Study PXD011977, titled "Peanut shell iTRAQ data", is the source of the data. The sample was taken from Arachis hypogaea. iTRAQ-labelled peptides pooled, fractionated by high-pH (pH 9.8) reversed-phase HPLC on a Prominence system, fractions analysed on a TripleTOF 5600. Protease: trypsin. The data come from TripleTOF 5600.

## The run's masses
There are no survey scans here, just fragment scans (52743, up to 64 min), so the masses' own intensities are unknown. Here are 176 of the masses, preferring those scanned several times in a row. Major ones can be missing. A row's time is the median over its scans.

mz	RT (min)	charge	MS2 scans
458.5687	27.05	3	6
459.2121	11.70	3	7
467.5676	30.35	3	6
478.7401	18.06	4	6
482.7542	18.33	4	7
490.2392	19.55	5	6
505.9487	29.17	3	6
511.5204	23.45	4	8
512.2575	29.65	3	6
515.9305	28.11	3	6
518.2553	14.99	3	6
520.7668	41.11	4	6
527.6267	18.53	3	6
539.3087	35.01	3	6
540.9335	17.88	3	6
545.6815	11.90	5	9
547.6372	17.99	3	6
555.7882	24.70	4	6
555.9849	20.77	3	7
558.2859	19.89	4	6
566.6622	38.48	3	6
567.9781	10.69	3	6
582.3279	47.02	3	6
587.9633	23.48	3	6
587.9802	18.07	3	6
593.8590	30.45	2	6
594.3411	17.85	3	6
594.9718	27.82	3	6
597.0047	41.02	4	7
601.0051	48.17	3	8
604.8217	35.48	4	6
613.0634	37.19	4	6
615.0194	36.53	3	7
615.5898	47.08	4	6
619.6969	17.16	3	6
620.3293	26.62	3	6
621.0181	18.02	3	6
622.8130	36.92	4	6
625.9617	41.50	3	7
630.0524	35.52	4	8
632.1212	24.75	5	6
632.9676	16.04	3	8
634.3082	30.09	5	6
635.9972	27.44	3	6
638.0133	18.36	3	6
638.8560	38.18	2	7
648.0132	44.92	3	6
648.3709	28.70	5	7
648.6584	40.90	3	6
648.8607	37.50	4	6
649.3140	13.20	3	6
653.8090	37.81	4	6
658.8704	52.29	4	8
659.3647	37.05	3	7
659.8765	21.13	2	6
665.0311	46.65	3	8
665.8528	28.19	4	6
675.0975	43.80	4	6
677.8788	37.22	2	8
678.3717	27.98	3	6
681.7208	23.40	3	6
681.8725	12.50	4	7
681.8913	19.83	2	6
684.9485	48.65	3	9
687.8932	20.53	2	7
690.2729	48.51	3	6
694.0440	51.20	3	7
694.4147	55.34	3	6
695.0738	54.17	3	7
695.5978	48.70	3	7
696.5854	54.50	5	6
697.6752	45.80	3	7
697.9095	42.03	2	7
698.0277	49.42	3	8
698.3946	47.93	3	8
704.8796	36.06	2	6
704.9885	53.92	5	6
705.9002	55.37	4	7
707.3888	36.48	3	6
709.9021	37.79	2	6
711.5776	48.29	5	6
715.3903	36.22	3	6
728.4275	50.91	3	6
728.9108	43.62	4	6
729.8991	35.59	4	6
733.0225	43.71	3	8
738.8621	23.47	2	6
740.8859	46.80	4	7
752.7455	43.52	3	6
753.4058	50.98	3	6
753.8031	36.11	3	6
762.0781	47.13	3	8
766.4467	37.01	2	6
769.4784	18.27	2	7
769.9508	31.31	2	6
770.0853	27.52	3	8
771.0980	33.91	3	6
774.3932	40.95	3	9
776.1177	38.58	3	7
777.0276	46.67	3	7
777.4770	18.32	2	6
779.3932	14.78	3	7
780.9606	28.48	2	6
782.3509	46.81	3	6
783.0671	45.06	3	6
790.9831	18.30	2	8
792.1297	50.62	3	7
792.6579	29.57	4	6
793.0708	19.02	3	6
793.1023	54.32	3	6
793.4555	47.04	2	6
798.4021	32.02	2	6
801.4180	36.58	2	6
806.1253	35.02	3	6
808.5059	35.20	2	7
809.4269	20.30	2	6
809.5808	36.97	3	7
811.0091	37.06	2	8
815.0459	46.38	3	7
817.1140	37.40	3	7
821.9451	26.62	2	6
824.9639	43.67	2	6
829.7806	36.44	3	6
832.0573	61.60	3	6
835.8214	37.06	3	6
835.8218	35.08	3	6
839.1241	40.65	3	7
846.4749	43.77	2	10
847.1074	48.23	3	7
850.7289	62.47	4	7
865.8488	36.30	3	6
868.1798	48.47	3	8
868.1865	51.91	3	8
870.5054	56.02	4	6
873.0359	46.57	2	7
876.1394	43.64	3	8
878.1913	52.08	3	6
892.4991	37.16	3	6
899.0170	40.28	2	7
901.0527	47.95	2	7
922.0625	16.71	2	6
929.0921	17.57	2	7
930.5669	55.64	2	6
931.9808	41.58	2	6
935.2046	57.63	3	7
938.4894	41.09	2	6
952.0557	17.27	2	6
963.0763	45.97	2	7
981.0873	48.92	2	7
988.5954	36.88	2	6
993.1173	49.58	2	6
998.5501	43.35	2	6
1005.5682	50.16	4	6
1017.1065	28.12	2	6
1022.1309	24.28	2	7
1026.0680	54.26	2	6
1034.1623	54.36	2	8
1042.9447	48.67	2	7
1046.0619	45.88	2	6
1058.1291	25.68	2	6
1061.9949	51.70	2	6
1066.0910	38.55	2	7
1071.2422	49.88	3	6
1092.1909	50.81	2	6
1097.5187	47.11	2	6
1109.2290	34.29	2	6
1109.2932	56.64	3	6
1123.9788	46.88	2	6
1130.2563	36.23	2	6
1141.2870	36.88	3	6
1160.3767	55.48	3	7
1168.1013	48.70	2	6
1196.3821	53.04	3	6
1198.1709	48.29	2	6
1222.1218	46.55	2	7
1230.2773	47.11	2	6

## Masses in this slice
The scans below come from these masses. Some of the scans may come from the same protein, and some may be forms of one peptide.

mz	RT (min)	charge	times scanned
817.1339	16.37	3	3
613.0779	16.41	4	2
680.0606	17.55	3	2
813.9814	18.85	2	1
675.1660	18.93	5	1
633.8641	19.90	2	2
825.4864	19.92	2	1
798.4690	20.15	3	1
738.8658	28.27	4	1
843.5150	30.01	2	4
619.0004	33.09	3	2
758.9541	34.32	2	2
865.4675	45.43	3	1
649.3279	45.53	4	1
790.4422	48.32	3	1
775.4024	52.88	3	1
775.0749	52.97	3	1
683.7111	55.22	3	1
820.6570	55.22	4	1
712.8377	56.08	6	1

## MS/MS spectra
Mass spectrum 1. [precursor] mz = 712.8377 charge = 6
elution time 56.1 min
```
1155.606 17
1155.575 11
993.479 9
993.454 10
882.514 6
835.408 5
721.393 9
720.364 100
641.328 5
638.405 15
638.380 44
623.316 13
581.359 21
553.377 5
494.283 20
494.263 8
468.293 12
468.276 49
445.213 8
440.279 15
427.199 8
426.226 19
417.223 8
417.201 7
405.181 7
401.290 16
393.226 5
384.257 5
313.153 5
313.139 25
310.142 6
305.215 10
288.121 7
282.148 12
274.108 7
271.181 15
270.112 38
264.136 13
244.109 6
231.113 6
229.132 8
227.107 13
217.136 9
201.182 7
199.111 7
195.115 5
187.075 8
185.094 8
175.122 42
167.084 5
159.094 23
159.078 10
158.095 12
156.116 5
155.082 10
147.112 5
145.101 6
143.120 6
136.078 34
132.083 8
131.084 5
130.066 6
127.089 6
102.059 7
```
Interpreted peaks:
720.36  y6
468.28  b1
638.38  b3
175.12  y1
136.08  Imm-Y
159.09  Imm-W
581.36  b2
1155.61  b8
440.28  a1
623.32  y5
158.10  y1-NH3
993.45  y9
305.22  intact tag
159.08  TG internal
155.08  GP internal
494.26  y4
229.13  y2-NH3
445.21  y8-NH3 2+
288.12  TGE internal
882.51  b5
244.11  GW internal
393.23  y3
835.41  y7
Top hit: [+304.2054]-YLGPFSGEPPSYLTGEFPGDYGWDTAGLSADPETFAR (prob. 90%)

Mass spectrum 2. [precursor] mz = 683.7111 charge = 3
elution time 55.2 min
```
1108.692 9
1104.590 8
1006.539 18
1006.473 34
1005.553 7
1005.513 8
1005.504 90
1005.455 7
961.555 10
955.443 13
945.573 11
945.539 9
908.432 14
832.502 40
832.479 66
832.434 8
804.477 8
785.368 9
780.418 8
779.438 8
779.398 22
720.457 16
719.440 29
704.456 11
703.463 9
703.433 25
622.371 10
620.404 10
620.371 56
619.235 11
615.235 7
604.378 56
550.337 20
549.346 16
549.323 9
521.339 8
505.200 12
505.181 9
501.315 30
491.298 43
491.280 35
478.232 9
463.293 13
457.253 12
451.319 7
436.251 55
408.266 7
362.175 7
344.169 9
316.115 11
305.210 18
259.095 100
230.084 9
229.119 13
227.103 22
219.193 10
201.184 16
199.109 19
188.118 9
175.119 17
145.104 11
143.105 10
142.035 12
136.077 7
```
Interpreted peaks:
1005.50  y8
832.48  b4
604.38  b2
491.30  b1
501.32  y4
703.43  b3
779.40  y6
175.12  y1
908.43  y7
463.29  a1
945.57  b5
619.24  PEYDN internal
1104.59  y9
136.08  Imm-Y
Top hit: [+304.2054]-WLVEIVPEYDNIVR (prob. 99%)

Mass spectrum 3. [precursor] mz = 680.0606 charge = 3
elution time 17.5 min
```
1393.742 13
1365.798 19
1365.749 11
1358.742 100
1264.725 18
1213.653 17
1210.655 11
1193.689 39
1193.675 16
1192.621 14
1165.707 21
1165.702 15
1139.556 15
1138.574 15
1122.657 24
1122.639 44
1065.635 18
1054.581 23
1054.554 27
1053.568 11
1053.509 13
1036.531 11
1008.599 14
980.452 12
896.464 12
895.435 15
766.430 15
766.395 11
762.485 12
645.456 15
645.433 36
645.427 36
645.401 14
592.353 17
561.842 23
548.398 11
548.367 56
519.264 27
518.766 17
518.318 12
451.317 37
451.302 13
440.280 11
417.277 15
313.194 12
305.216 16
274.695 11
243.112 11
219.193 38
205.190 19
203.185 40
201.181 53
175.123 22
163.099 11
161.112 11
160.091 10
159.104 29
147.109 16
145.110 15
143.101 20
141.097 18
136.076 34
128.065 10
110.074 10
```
Interpreted peaks:
548.37  y2
1193.69  b9
451.32  y1
645.43  y3
1122.66  b8
561.84  b8 2+
1065.64  b7
1264.73  b10
1165.70  a9
1008.60  b6
762.49  b4
Top hit: [+304.2054]-RLTSVFGGAAEPPK[+304.2054] (prob. 99%)

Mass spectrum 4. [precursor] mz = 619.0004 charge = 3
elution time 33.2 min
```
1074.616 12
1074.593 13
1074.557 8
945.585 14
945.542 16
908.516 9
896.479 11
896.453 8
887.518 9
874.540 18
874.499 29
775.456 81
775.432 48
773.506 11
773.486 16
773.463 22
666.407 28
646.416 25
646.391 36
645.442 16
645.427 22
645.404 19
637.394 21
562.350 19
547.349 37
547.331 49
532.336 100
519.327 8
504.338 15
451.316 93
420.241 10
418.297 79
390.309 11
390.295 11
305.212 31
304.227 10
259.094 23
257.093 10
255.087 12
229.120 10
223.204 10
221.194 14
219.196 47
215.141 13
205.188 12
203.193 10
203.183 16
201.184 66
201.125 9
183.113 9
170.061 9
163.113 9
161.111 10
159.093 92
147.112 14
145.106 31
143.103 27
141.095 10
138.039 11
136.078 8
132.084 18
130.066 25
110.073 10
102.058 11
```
Interpreted peaks:
532.34  b2
451.32  y1
159.09  Imm-W
418.30  b1
305.21  intact tag
645.43  b3
637.39  y2
773.49  b4
504.34  a2
896.48  y5
390.30  a1
Top hit: [+304.2054]-LNIQWGSDWK[+304.2054] (prob. 99%)

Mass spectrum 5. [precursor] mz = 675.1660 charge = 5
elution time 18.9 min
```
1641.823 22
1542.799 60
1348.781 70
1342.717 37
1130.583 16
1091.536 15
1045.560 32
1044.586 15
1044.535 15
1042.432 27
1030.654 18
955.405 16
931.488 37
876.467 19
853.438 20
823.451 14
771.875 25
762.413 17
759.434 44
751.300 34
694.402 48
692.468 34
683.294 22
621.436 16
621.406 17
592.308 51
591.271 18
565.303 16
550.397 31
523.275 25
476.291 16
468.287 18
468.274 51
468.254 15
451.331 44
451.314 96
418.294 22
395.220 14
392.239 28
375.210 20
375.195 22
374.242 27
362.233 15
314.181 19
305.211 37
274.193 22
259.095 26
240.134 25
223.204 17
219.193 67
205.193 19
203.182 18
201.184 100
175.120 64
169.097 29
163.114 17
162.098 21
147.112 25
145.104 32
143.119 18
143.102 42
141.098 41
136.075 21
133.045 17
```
Interpreted peaks:
451.31  y1
1542.80  b8
468.27  b1
1342.72  b6
692.47  y4
550.40  y2
240.13  APA internal
136.08  Imm-Y
876.47  b11-H2O 2+
1030.65  y8
621.44  y3
Top hit: [+304.2054]-YPDDK[+304.2054]DAEVAGSAAAGSGAPAAVAAVK[+304.2054] (prob. 90%)

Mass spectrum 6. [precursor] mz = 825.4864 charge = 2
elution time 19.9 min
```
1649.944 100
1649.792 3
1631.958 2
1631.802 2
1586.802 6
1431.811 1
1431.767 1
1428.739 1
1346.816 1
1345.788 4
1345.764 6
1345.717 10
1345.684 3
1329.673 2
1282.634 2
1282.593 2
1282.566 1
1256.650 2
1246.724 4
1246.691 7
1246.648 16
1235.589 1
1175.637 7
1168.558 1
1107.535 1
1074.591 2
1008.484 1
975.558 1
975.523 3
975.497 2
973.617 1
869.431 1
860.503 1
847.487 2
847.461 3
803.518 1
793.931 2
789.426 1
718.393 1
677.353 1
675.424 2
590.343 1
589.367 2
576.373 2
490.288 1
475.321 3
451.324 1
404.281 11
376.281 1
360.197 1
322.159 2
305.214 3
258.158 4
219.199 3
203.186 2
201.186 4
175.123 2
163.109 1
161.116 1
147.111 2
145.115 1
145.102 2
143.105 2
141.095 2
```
Interpreted peaks:
1649.94  p
404.28  b1
1345.72  b12-NH3
1175.64  y12
1246.69  y13
305.21  intact tag
475.32  b2
847.46  y9
975.52  y10
576.37  b3
675.42  b4
1074.59  y11
376.28  a1
973.62  b7
860.50  b6
677.35  y7
Top hit: [+304.2054]-VATVQGLSGTGSLR (prob. 99%)

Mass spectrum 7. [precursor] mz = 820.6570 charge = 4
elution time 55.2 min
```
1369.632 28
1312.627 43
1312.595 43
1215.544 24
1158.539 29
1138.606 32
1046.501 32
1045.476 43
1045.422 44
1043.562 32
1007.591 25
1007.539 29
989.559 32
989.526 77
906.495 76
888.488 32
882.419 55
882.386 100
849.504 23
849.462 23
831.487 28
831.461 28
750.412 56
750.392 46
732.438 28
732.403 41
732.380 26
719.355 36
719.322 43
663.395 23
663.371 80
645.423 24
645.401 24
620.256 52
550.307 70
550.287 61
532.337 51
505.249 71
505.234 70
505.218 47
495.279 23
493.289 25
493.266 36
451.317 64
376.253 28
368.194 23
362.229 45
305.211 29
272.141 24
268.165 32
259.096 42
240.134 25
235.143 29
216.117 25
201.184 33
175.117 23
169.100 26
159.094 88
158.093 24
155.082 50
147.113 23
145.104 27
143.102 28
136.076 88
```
Interpreted peaks:
882.39  y8
136.08  Imm-Y
159.09  Imm-W
663.37  b4
989.53  b8-H2O
906.50  b7
505.23  y5
550.29  b3
750.41  b5
620.26  y6
362.23  b1
1045.48  y9
719.32  y7
1312.63  y12
732.40  b5-H2O
493.27  b2
268.17  PGL internal
888.49  b7-H2O
1138.61  b9
1007.54  b8
1158.54  y10
305.21  intact tag
1369.63  y13
831.46  b6-H2O
158.09  y1-NH3
272.14  y3-NH3
1215.54  y11
175.12  y1
849.46  b6
Top hit: [+304.2054]-GMGLSVGTMIAGWDETGPGLYYVDSEGGR (prob. 99%)

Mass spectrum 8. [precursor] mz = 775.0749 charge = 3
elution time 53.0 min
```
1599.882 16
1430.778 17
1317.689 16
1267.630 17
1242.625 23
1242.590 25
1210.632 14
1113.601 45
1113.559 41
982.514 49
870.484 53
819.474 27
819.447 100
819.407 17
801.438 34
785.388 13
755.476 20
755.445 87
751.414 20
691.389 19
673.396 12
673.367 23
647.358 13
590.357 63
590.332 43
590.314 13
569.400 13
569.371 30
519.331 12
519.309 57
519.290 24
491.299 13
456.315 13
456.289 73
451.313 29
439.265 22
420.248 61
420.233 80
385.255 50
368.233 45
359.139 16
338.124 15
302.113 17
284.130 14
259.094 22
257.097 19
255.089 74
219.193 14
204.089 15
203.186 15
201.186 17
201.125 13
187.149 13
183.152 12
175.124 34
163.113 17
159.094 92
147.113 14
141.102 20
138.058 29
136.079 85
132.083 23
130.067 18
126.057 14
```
Interpreted peaks:
819.45  b5
159.09  Imm-W
755.45  y6
136.08  Imm-Y
420.23  b1
456.29  y4
590.36  b3
519.31  b2
870.48  y7
385.26  y3
982.51  b6
368.23  y3-NH3
1113.60  y9
801.44  b5-H2O
569.37  y5
1242.63  y10
439.27  y4-NH3
691.39  b4
302.11  WD internal
1267.63  b9
1210.63  b8
Top hit: [+304.2054]-DVATQYVEGWDWIAPIR (prob. 99%)

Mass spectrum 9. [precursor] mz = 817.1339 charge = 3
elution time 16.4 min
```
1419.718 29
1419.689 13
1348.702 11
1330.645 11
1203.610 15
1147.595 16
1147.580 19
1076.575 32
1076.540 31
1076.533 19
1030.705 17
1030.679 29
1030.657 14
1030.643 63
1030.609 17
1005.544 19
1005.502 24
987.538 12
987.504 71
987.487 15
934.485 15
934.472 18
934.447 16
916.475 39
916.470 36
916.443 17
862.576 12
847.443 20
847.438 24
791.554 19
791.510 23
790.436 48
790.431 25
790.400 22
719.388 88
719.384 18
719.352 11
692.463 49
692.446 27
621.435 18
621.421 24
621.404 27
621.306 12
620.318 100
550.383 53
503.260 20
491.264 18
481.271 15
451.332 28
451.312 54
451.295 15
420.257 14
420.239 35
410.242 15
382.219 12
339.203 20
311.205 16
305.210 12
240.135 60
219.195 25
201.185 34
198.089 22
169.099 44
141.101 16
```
Against scan 5, the neutral mass is about 922.41 Da lighter. Shared peaks include scan 5's y1, y3, y4 and y8.
Interpreted peaks:
620.32  b3
719.39  b4
987.50  b8-H2O
240.14  APA internal
451.31  y1
550.38  y2
692.46  y4
916.47  b7-H2O
420.24  b1
1076.54  b9
790.43  b5
1005.50  b8
621.42  y3
847.44  b6
339.20  PAAV internal
934.47  b7
1147.60  b10
410.24  PAAVA internal
1030.66  y8
1419.69  b14
305.21  intact tag
862.58  y6
1330.65  b13-H2O
Top hit: [+304.2054]-DAEVAGSAAAGSGAPAAVAAVK[+304.2054] (prob. 99%)

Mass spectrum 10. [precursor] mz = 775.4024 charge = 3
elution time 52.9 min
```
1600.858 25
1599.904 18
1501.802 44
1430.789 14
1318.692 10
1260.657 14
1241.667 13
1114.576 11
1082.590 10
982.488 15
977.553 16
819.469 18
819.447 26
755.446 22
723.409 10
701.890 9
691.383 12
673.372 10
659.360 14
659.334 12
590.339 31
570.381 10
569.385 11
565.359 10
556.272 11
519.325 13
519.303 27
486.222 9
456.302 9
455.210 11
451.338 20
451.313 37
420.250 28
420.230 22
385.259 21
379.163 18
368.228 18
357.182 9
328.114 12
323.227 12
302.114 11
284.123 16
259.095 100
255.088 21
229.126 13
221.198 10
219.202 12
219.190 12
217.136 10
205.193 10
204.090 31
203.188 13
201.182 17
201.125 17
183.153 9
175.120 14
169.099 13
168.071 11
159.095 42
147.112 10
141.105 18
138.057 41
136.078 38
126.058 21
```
Interpreted peaks:
136.08  Imm-Y
590.34  b3
519.30  b2
819.45  b5
755.45  y6
420.23  b1
385.26  y3
368.23  y3-NH3
175.12  y1
691.38  b4
569.39  y5
673.37  b4-H2O
Top hit: [+304.2054]-DVATQYVEGWDWIAPIR isolated at M+1 (prob. 99%)

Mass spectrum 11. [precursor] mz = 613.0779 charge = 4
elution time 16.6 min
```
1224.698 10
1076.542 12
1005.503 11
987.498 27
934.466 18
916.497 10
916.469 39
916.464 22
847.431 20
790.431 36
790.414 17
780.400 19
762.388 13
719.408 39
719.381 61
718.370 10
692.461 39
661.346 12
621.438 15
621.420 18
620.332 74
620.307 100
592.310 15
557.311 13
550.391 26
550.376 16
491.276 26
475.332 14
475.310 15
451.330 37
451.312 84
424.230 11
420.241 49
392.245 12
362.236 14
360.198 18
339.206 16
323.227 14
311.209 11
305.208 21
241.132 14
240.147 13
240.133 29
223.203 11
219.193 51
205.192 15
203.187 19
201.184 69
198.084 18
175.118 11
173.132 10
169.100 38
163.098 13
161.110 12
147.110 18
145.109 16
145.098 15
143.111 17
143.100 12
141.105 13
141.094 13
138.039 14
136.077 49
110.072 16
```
The same neutral mass as scan 9, at another charge and at about the same time. Recurring here: scan 9's b6, b7, b8, b9, y1, y2, y3 and y4.
Interpreted peaks:
620.31  b3
451.31  y1
719.38  b4
420.24  b1
692.46  y4
916.47  b7-H2O
790.43  b5
240.13  APA internal
987.50  b8-H2O
550.39  y2
491.28  b2
305.21  intact tag
847.43  b6
934.47  b7
621.42  y3
592.31  a3
1076.54  b9
392.25  a1
1005.50  b8
311.21  y3 2+
Top hit: [+304.2054]-DAEVAGSAAAGSGAPAAVAAVK[+304.2054] (prob. 99%)

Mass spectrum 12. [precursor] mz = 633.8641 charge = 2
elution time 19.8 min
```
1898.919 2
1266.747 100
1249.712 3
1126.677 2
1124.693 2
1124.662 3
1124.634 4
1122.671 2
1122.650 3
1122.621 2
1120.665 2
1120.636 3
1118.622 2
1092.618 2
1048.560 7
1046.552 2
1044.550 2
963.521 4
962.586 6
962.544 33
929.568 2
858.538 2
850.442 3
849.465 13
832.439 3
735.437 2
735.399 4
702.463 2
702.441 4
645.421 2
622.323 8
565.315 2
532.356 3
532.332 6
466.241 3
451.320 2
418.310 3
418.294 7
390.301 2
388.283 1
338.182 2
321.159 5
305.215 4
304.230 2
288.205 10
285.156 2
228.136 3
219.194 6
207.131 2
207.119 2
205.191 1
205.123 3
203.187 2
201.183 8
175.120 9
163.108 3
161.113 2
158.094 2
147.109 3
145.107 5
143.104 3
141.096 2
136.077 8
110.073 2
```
Interpreted peaks:
1266.75  p
849.47  y8
175.12  y1
622.32  y6
136.08  Imm-Y
418.29  b1
532.33  b2
321.16  y2-NH3
702.44  b4
466.24  y4
832.44  y8-NH3
645.42  b3
929.57  b7
390.30  a1
338.18  y2
285.16  NLG internal
858.54  b6
158.09  y1-NH3
565.32  y5
1092.62  b8
Top hit: [+304.2054]-LNLGVGAYR (prob. 99%)

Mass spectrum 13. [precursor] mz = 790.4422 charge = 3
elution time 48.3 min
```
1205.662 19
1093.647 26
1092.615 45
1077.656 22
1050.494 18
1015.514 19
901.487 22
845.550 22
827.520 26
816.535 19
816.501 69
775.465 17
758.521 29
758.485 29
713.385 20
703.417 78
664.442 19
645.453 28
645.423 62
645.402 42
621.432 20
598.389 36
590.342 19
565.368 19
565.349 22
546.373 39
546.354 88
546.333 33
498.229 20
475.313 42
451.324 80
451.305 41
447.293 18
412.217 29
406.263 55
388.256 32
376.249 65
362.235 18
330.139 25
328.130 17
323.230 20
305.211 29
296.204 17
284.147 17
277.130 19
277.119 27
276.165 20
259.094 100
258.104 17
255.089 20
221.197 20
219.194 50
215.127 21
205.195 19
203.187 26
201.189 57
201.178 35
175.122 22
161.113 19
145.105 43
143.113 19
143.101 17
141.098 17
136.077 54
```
Interpreted peaks:
451.32  y1
703.42  b4
816.50  b5
406.26  b1
136.08  Imm-Y
1092.62  b7
475.31  a2
598.39  y2
305.21  intact tag
901.49  y5
1015.51  y6
590.34  b3
Top hit: [+304.2054]-TPSLIFEYVNSTDFK[+304.2054] (prob. 99%)

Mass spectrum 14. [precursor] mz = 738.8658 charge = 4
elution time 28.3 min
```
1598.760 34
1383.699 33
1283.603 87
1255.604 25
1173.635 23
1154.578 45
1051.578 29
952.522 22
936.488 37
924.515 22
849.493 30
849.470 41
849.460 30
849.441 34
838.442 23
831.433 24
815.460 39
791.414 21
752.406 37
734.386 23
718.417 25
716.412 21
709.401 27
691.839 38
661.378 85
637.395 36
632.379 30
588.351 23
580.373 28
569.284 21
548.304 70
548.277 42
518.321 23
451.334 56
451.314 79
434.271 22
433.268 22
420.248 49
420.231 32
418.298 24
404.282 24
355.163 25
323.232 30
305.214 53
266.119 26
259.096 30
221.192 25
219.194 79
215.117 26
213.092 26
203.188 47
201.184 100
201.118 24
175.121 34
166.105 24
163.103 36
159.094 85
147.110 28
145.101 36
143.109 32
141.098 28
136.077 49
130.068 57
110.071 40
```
Interpreted peaks:
1283.60  b9
159.09  Imm-W
661.38  b3
451.31  y1
548.30  b2
1154.58  b8
110.07  Imm-H
815.46  b5
691.84  b10 2+
752.41  y4
936.49  y6
637.40  y3
849.44  b13-H2O 2+
1598.76  b12-H2O
849.46  y5
734.39  y4-H2O
433.27  b1
952.52  b6
924.52  a6
569.28  b8-NH3 2+
Top hit: [+304.2054]-QDLPGHSDEVFSVDWSPDGEK[+304.2054] (prob. 99%)

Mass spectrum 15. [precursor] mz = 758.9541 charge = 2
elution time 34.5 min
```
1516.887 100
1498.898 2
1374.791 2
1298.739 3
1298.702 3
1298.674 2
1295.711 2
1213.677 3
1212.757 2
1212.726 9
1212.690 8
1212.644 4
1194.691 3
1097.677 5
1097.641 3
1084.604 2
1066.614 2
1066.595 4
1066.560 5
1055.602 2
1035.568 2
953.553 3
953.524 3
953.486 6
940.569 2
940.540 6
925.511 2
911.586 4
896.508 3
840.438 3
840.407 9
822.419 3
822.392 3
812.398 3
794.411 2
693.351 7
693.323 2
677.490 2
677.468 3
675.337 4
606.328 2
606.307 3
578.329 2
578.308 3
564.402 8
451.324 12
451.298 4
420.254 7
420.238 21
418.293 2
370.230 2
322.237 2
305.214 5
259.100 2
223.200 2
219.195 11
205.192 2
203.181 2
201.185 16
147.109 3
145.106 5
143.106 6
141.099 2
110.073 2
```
Interpreted peaks:
420.24  b1
451.32  y1
840.41  b4
564.40  y2
693.35  b3
953.49  b5
1097.68  y6
305.21  intact tag
675.34  b3-H2O
911.59  y5
1066.60  b6
822.42  b4-H2O
578.33  a2
606.33  b2
925.51  a5
677.49  y3
Top hit: [+304.2054]-DWSFILK[+304.2054] (prob. 95%)

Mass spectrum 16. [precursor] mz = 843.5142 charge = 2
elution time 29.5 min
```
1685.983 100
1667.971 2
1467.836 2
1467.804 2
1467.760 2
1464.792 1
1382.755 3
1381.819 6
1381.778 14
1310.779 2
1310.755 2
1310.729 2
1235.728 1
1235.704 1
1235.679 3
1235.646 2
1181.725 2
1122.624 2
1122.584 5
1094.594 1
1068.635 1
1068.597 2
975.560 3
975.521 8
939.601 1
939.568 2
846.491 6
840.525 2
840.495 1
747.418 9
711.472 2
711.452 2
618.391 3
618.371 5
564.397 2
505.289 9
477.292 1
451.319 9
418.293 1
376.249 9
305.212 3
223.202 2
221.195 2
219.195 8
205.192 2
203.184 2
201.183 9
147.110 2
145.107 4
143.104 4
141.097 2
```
Interpreted peaks:
1685.98  p
451.32  y1
376.25  b1
747.42  b4
505.29  b2
975.52  b6
846.49  b5
1122.58  b7
618.37  b3
305.21  intact tag
1235.68  b8
840.53  y4
564.40  y2
711.47  y3
1310.76  y8
939.57  y5
1181.73  y7
1068.64  y6
477.29  a2
Top hit: [+304.2054]-AELEVEFIK[+304.2054] (prob. 99%)

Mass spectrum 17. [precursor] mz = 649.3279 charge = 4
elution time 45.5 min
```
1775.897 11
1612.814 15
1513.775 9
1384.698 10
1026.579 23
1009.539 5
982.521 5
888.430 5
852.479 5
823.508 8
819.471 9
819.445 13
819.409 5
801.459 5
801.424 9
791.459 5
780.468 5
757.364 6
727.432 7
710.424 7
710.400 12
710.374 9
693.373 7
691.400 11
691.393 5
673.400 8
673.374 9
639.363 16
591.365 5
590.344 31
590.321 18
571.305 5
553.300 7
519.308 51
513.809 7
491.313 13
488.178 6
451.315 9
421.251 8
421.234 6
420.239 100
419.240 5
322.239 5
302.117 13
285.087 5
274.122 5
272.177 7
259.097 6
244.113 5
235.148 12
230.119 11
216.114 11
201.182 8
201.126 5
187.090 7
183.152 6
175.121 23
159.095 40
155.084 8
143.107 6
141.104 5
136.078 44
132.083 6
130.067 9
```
Relative to scan 8, this peptide measures about 271.08 Da heavier. The peaks in common include scan 8's b1, b2, b3, b4, b5 and b6. Shifted by that mass: that scan's y9 to 1384.70 (y11 here).
Interpreted peaks:
420.24  b1
519.31  b2
136.08  Imm-Y
159.10  Imm-W
590.34  b3
1026.58  y8
175.12  y1
639.36  y5-NH3
1612.81  y13
819.45  b5
491.31  a2
710.40  y6-NH3
1775.90  y14
1384.70  y11
673.37  b4-H2O
1513.78  y12
727.43  y6
488.18  EGWD internal
982.52  b6
888.43  y14 2+
791.46  a5
571.31  y9 2+
691.39  b4
1009.54  y8-NH3
Top hit: [+304.2054]-DVATQYVEGWDWIAPIRDR (prob. 99%)

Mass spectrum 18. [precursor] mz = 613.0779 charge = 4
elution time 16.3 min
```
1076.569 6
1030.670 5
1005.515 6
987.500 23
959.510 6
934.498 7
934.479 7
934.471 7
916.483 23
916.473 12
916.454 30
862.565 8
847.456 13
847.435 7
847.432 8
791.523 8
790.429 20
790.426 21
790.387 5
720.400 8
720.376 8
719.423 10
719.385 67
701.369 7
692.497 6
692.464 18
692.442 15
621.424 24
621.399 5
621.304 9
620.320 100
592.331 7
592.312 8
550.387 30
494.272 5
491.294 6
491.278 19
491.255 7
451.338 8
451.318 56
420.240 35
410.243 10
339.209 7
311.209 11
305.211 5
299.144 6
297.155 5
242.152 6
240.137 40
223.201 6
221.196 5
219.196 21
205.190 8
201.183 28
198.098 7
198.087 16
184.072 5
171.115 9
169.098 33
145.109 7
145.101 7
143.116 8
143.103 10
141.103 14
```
Same precursor as scan 11 and at about the same time. The peaks in common include that scan's b4, b5, b7, b8, y1, y2, y3 and y4.
Interpreted peaks:
620.32  b3
719.39  b4
451.32  y1
420.24  b1
169.10  AP internal
550.39  y2
621.42  y3
987.50  b8-H2O
790.43  b5
491.28  b2
692.46  y4
141.10  AP-CO internal
847.46  b6
916.47  b7-H2O
410.24  PAAVA internal
791.52  y5
862.57  y6
934.48  b7
592.33  a3
1005.52  b8
242.15  AAV internal
297.16  GAPA internal
305.21  intact tag
Top hit: [+304.2054]-DAEVAGSAAAGSGAPAAVAAVK[+304.2054] (prob. 99%)

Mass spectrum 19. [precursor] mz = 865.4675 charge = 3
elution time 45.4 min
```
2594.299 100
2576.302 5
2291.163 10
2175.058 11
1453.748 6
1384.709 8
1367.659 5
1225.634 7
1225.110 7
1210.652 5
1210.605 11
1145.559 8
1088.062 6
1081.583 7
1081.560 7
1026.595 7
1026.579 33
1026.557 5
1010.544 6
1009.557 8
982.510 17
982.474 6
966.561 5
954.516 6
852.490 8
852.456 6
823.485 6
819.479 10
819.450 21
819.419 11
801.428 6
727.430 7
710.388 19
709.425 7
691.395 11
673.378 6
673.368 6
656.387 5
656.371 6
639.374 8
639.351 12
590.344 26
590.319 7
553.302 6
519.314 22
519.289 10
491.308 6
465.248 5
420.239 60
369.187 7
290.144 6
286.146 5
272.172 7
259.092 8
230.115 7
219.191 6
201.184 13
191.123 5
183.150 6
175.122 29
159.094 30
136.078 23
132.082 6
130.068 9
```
Same neutral mass as scan 17, at another charge and at about the same time. Recurring here: scan 17's b3, b4, b5, b6, y1, y6, y8 and y11.
Interpreted peaks:
420.24  b1
1026.58  y8
159.09  Imm-W
175.12  y1
590.34  b3
136.08  Imm-Y
519.31  b2
819.45  b5
710.39  y6-NH3
982.51  b6
639.35  y5-NH3
2175.06  y18
691.40  b4
1210.61  b8
1009.56  y8-NH3
1384.71  y11
230.12  TQ internal
727.43  y6
1081.58  b7
1088.06  y18 2+
491.31  a2
290.14  y2
823.49  y7-NH3
801.43  b5-H2O
673.38  b4-H2O
1453.75  b10
954.52  a6
656.39  y5
1367.66  y11-NH3
Top hit: [+304.2054]-DVATQYVEGWDWIAPIRDR (prob. 99%)

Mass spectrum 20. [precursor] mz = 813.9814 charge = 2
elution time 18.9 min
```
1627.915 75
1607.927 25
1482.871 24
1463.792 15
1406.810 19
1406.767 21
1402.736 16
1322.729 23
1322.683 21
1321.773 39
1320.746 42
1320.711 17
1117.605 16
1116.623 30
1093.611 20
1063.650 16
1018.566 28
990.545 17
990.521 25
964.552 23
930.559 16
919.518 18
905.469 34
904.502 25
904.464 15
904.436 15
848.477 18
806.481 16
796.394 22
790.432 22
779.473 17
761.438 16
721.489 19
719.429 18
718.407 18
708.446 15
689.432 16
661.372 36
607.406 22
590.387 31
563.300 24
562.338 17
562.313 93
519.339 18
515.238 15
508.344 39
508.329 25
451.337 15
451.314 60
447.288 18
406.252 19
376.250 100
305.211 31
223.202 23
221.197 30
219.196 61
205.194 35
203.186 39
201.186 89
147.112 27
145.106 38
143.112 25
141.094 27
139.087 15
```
Interpreted peaks:
451.31  y1
590.39  b3
719.43  b4
519.34  b2
919.52  b6
848.48  b5
779.47  y4
990.55  b7
708.45  y3
Top hit: [+304.2054]-TLAEEAAWK[+304.2054] (prob. 90%)

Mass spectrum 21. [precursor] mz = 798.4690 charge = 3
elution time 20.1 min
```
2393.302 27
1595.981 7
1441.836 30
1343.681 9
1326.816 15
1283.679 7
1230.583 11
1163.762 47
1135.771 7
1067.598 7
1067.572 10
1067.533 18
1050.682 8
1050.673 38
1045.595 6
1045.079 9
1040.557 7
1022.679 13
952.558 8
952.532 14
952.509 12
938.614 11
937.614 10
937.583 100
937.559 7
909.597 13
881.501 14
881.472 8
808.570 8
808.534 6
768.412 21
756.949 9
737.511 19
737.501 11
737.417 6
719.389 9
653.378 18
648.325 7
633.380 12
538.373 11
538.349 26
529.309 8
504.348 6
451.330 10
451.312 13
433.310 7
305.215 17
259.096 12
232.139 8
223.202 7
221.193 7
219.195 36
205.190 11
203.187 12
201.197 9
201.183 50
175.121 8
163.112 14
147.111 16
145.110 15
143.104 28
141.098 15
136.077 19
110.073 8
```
Interpreted peaks:
937.58  b3
1163.76  b5
1050.67  b4
1441.84  b7
538.35  y2
768.41  y4
136.08  Imm-Y
737.51  b1
653.38  y3
1067.53  y7
1326.82  b6
952.53  y6
881.50  y5
1022.68  a4
451.31  y1
909.60  a3
756.95  b8 2+
1343.68  y9
1135.77  a5
433.31  y1-H2O
Top hit: [+304.2054]-K[+304.2054]AEILYN[+0.9840]AIDDSK[+304.2054] (prob. 99%)

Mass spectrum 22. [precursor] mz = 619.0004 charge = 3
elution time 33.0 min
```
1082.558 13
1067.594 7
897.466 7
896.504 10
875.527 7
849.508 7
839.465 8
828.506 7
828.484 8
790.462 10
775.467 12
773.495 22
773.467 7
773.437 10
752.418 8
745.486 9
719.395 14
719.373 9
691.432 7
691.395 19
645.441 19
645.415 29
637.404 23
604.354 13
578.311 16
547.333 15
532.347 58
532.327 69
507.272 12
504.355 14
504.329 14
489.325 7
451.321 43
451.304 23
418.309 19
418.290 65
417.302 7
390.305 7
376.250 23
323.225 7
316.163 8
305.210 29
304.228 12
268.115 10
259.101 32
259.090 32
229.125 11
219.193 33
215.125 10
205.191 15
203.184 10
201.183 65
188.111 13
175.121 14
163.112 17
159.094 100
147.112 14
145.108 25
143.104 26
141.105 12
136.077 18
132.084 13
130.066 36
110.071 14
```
The same precursor as scan 4 and at about the same time. Recurring here: that scan's b1, b2, b3, b4, y1 and y2.
Interpreted peaks:
159.09  Imm-W
418.29  b1
532.35  b2
451.32  y1
645.42  b3
637.40  y2
773.50  b4
1082.56  y6
745.49  a4
719.37  y9 2+
839.47  y4
752.42  y3
390.31  a1
Top hit: [+304.2054]-LNIQWGSDWK[+304.2054] (prob. 99%)

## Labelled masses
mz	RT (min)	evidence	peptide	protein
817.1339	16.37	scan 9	[+304.2054]-DAEVAGSAAAGSGAPAAVAAVK[+304.2054]	UspA domain-containing protein (A0A444Y4T5)
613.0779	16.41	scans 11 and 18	[+304.2054]-DAEVAGSAAAGSGAPAAVAAVK[+304.2054]	UspA domain-containing protein (A0A444Y4T5)
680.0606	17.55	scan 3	[+304.2054]-RLTSVFGGAAEPPK[+304.2054]	Phosphoribulokinase (A0A444WVJ5)
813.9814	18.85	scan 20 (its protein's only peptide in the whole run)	[+304.2054]-TLAEEAAWK[+304.2054]	NAD-dependent epimerase/dehydratase domain-containing protein (A0A445A7F0) (rests on one peptide)
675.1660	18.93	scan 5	[+304.2054]-YPDDK[+304.2054]DAEVAGSAAAGSGAPAAVAAVK[+304.2054]	UspA domain-containing protein (A0A444Y4T5)
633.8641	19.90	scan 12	[+304.2054]-LNLGVGAYR	Aspartate aminotransferase (A0A445CWF5)
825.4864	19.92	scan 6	[+304.2054]-VATVQGLSGTGSLR	Aspartate aminotransferase (A0A445CWF5)
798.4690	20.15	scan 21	[+304.2054]-K[+304.2054]AEILYN[+0.9840]AIDDSK[+304.2054]	Phosphoserine aminotransferase (A0A444WUY4)
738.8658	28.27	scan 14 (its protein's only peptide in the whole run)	[+304.2054]-QDLPGHSDEVFSVDWSPDGEK[+304.2054]	NLE domain-containing protein (A0A444XPT1) (rests on one peptide)
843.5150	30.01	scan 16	[+304.2054]-AELEVEFIK[+304.2054]	Phosphoserine aminotransferase (A0A444WUY4)
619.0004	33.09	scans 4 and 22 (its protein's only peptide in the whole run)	[+304.2054]-LNIQWGSDWK[+304.2054]	Nudix hydrolase 26 (A0A6B9VE69) (rests on one peptide)
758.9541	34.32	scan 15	[+304.2054]-DWSFILK[+304.2054]	Aspartate aminotransferase (A0A445CWF5)
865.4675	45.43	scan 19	[+304.2054]-DVATQYVEGWDWIAPIRDR	Lysosomal beta A mannosidase (A0A444YK12)
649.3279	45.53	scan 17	[+304.2054]-DVATQYVEGWDWIAPIRDR	Lysosomal beta A mannosidase (A0A444YK12)
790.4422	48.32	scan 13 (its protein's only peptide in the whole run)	[+304.2054]-TPSLIFEYVNSTDFK[+304.2054]	Casein kinase II subunit alpha (A0A445ETE7) (rests on one peptide)
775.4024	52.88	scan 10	[+304.2054]-DVATQYVEGWDWIAPIR isolated at M+1	Lysosomal beta A mannosidase (A0A444YK12)
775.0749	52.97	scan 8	[+304.2054]-DVATQYVEGWDWIAPIR	Lysosomal beta A mannosidase (A0A444YK12)
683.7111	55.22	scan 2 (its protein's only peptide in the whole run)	[+304.2054]-WLVEIVPEYDNIVR	Uncharacterized protein (A0A444ZUV5) (rests on one peptide)
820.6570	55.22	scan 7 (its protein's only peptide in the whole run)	[+304.2054]-GMGLSVGTMIAGWDETGPGLYYVDSEGGR	Proteasome subunit beta (A0A444X199) (rests on one peptide)
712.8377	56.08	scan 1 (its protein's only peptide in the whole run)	[+304.2054]-YLGPFSGEPPSYLTGEFPGDYGWDTAGLSADPETFAR	Chlorophyll a-b binding protein, chloroplastic (A0A445CYP2) (rests on one peptide)

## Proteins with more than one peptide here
- Scans 5, 9, 11 and 18: 2 peptides of UspA domain-containing protein (Ahy_B08g092864, A0A444Y4T5). These scans cover residues 206-232 of its 249 residues.
- Scans 6, 12 and 15: 3 peptides of Aspartate aminotransferase (Ahy_A06g030505, A0A445CWF5). These scans cover residues 84-92, 157-170 and 401-407 of its 464 residues.
- Scans 8, 10, 17 and 19: 2 peptides of Lysosomal beta A mannosidase (Ahy_B06g081053, A0A444YK12). These scans cover residues 176-194 of its 969 residues.
- Scans 16 and 21: 2 peptides of Phosphoserine aminotransferase (Ahy_Scaffold1g107191, A0A444WUY4). These scans cover residues 332-344 and 368-376 of its 423 residues.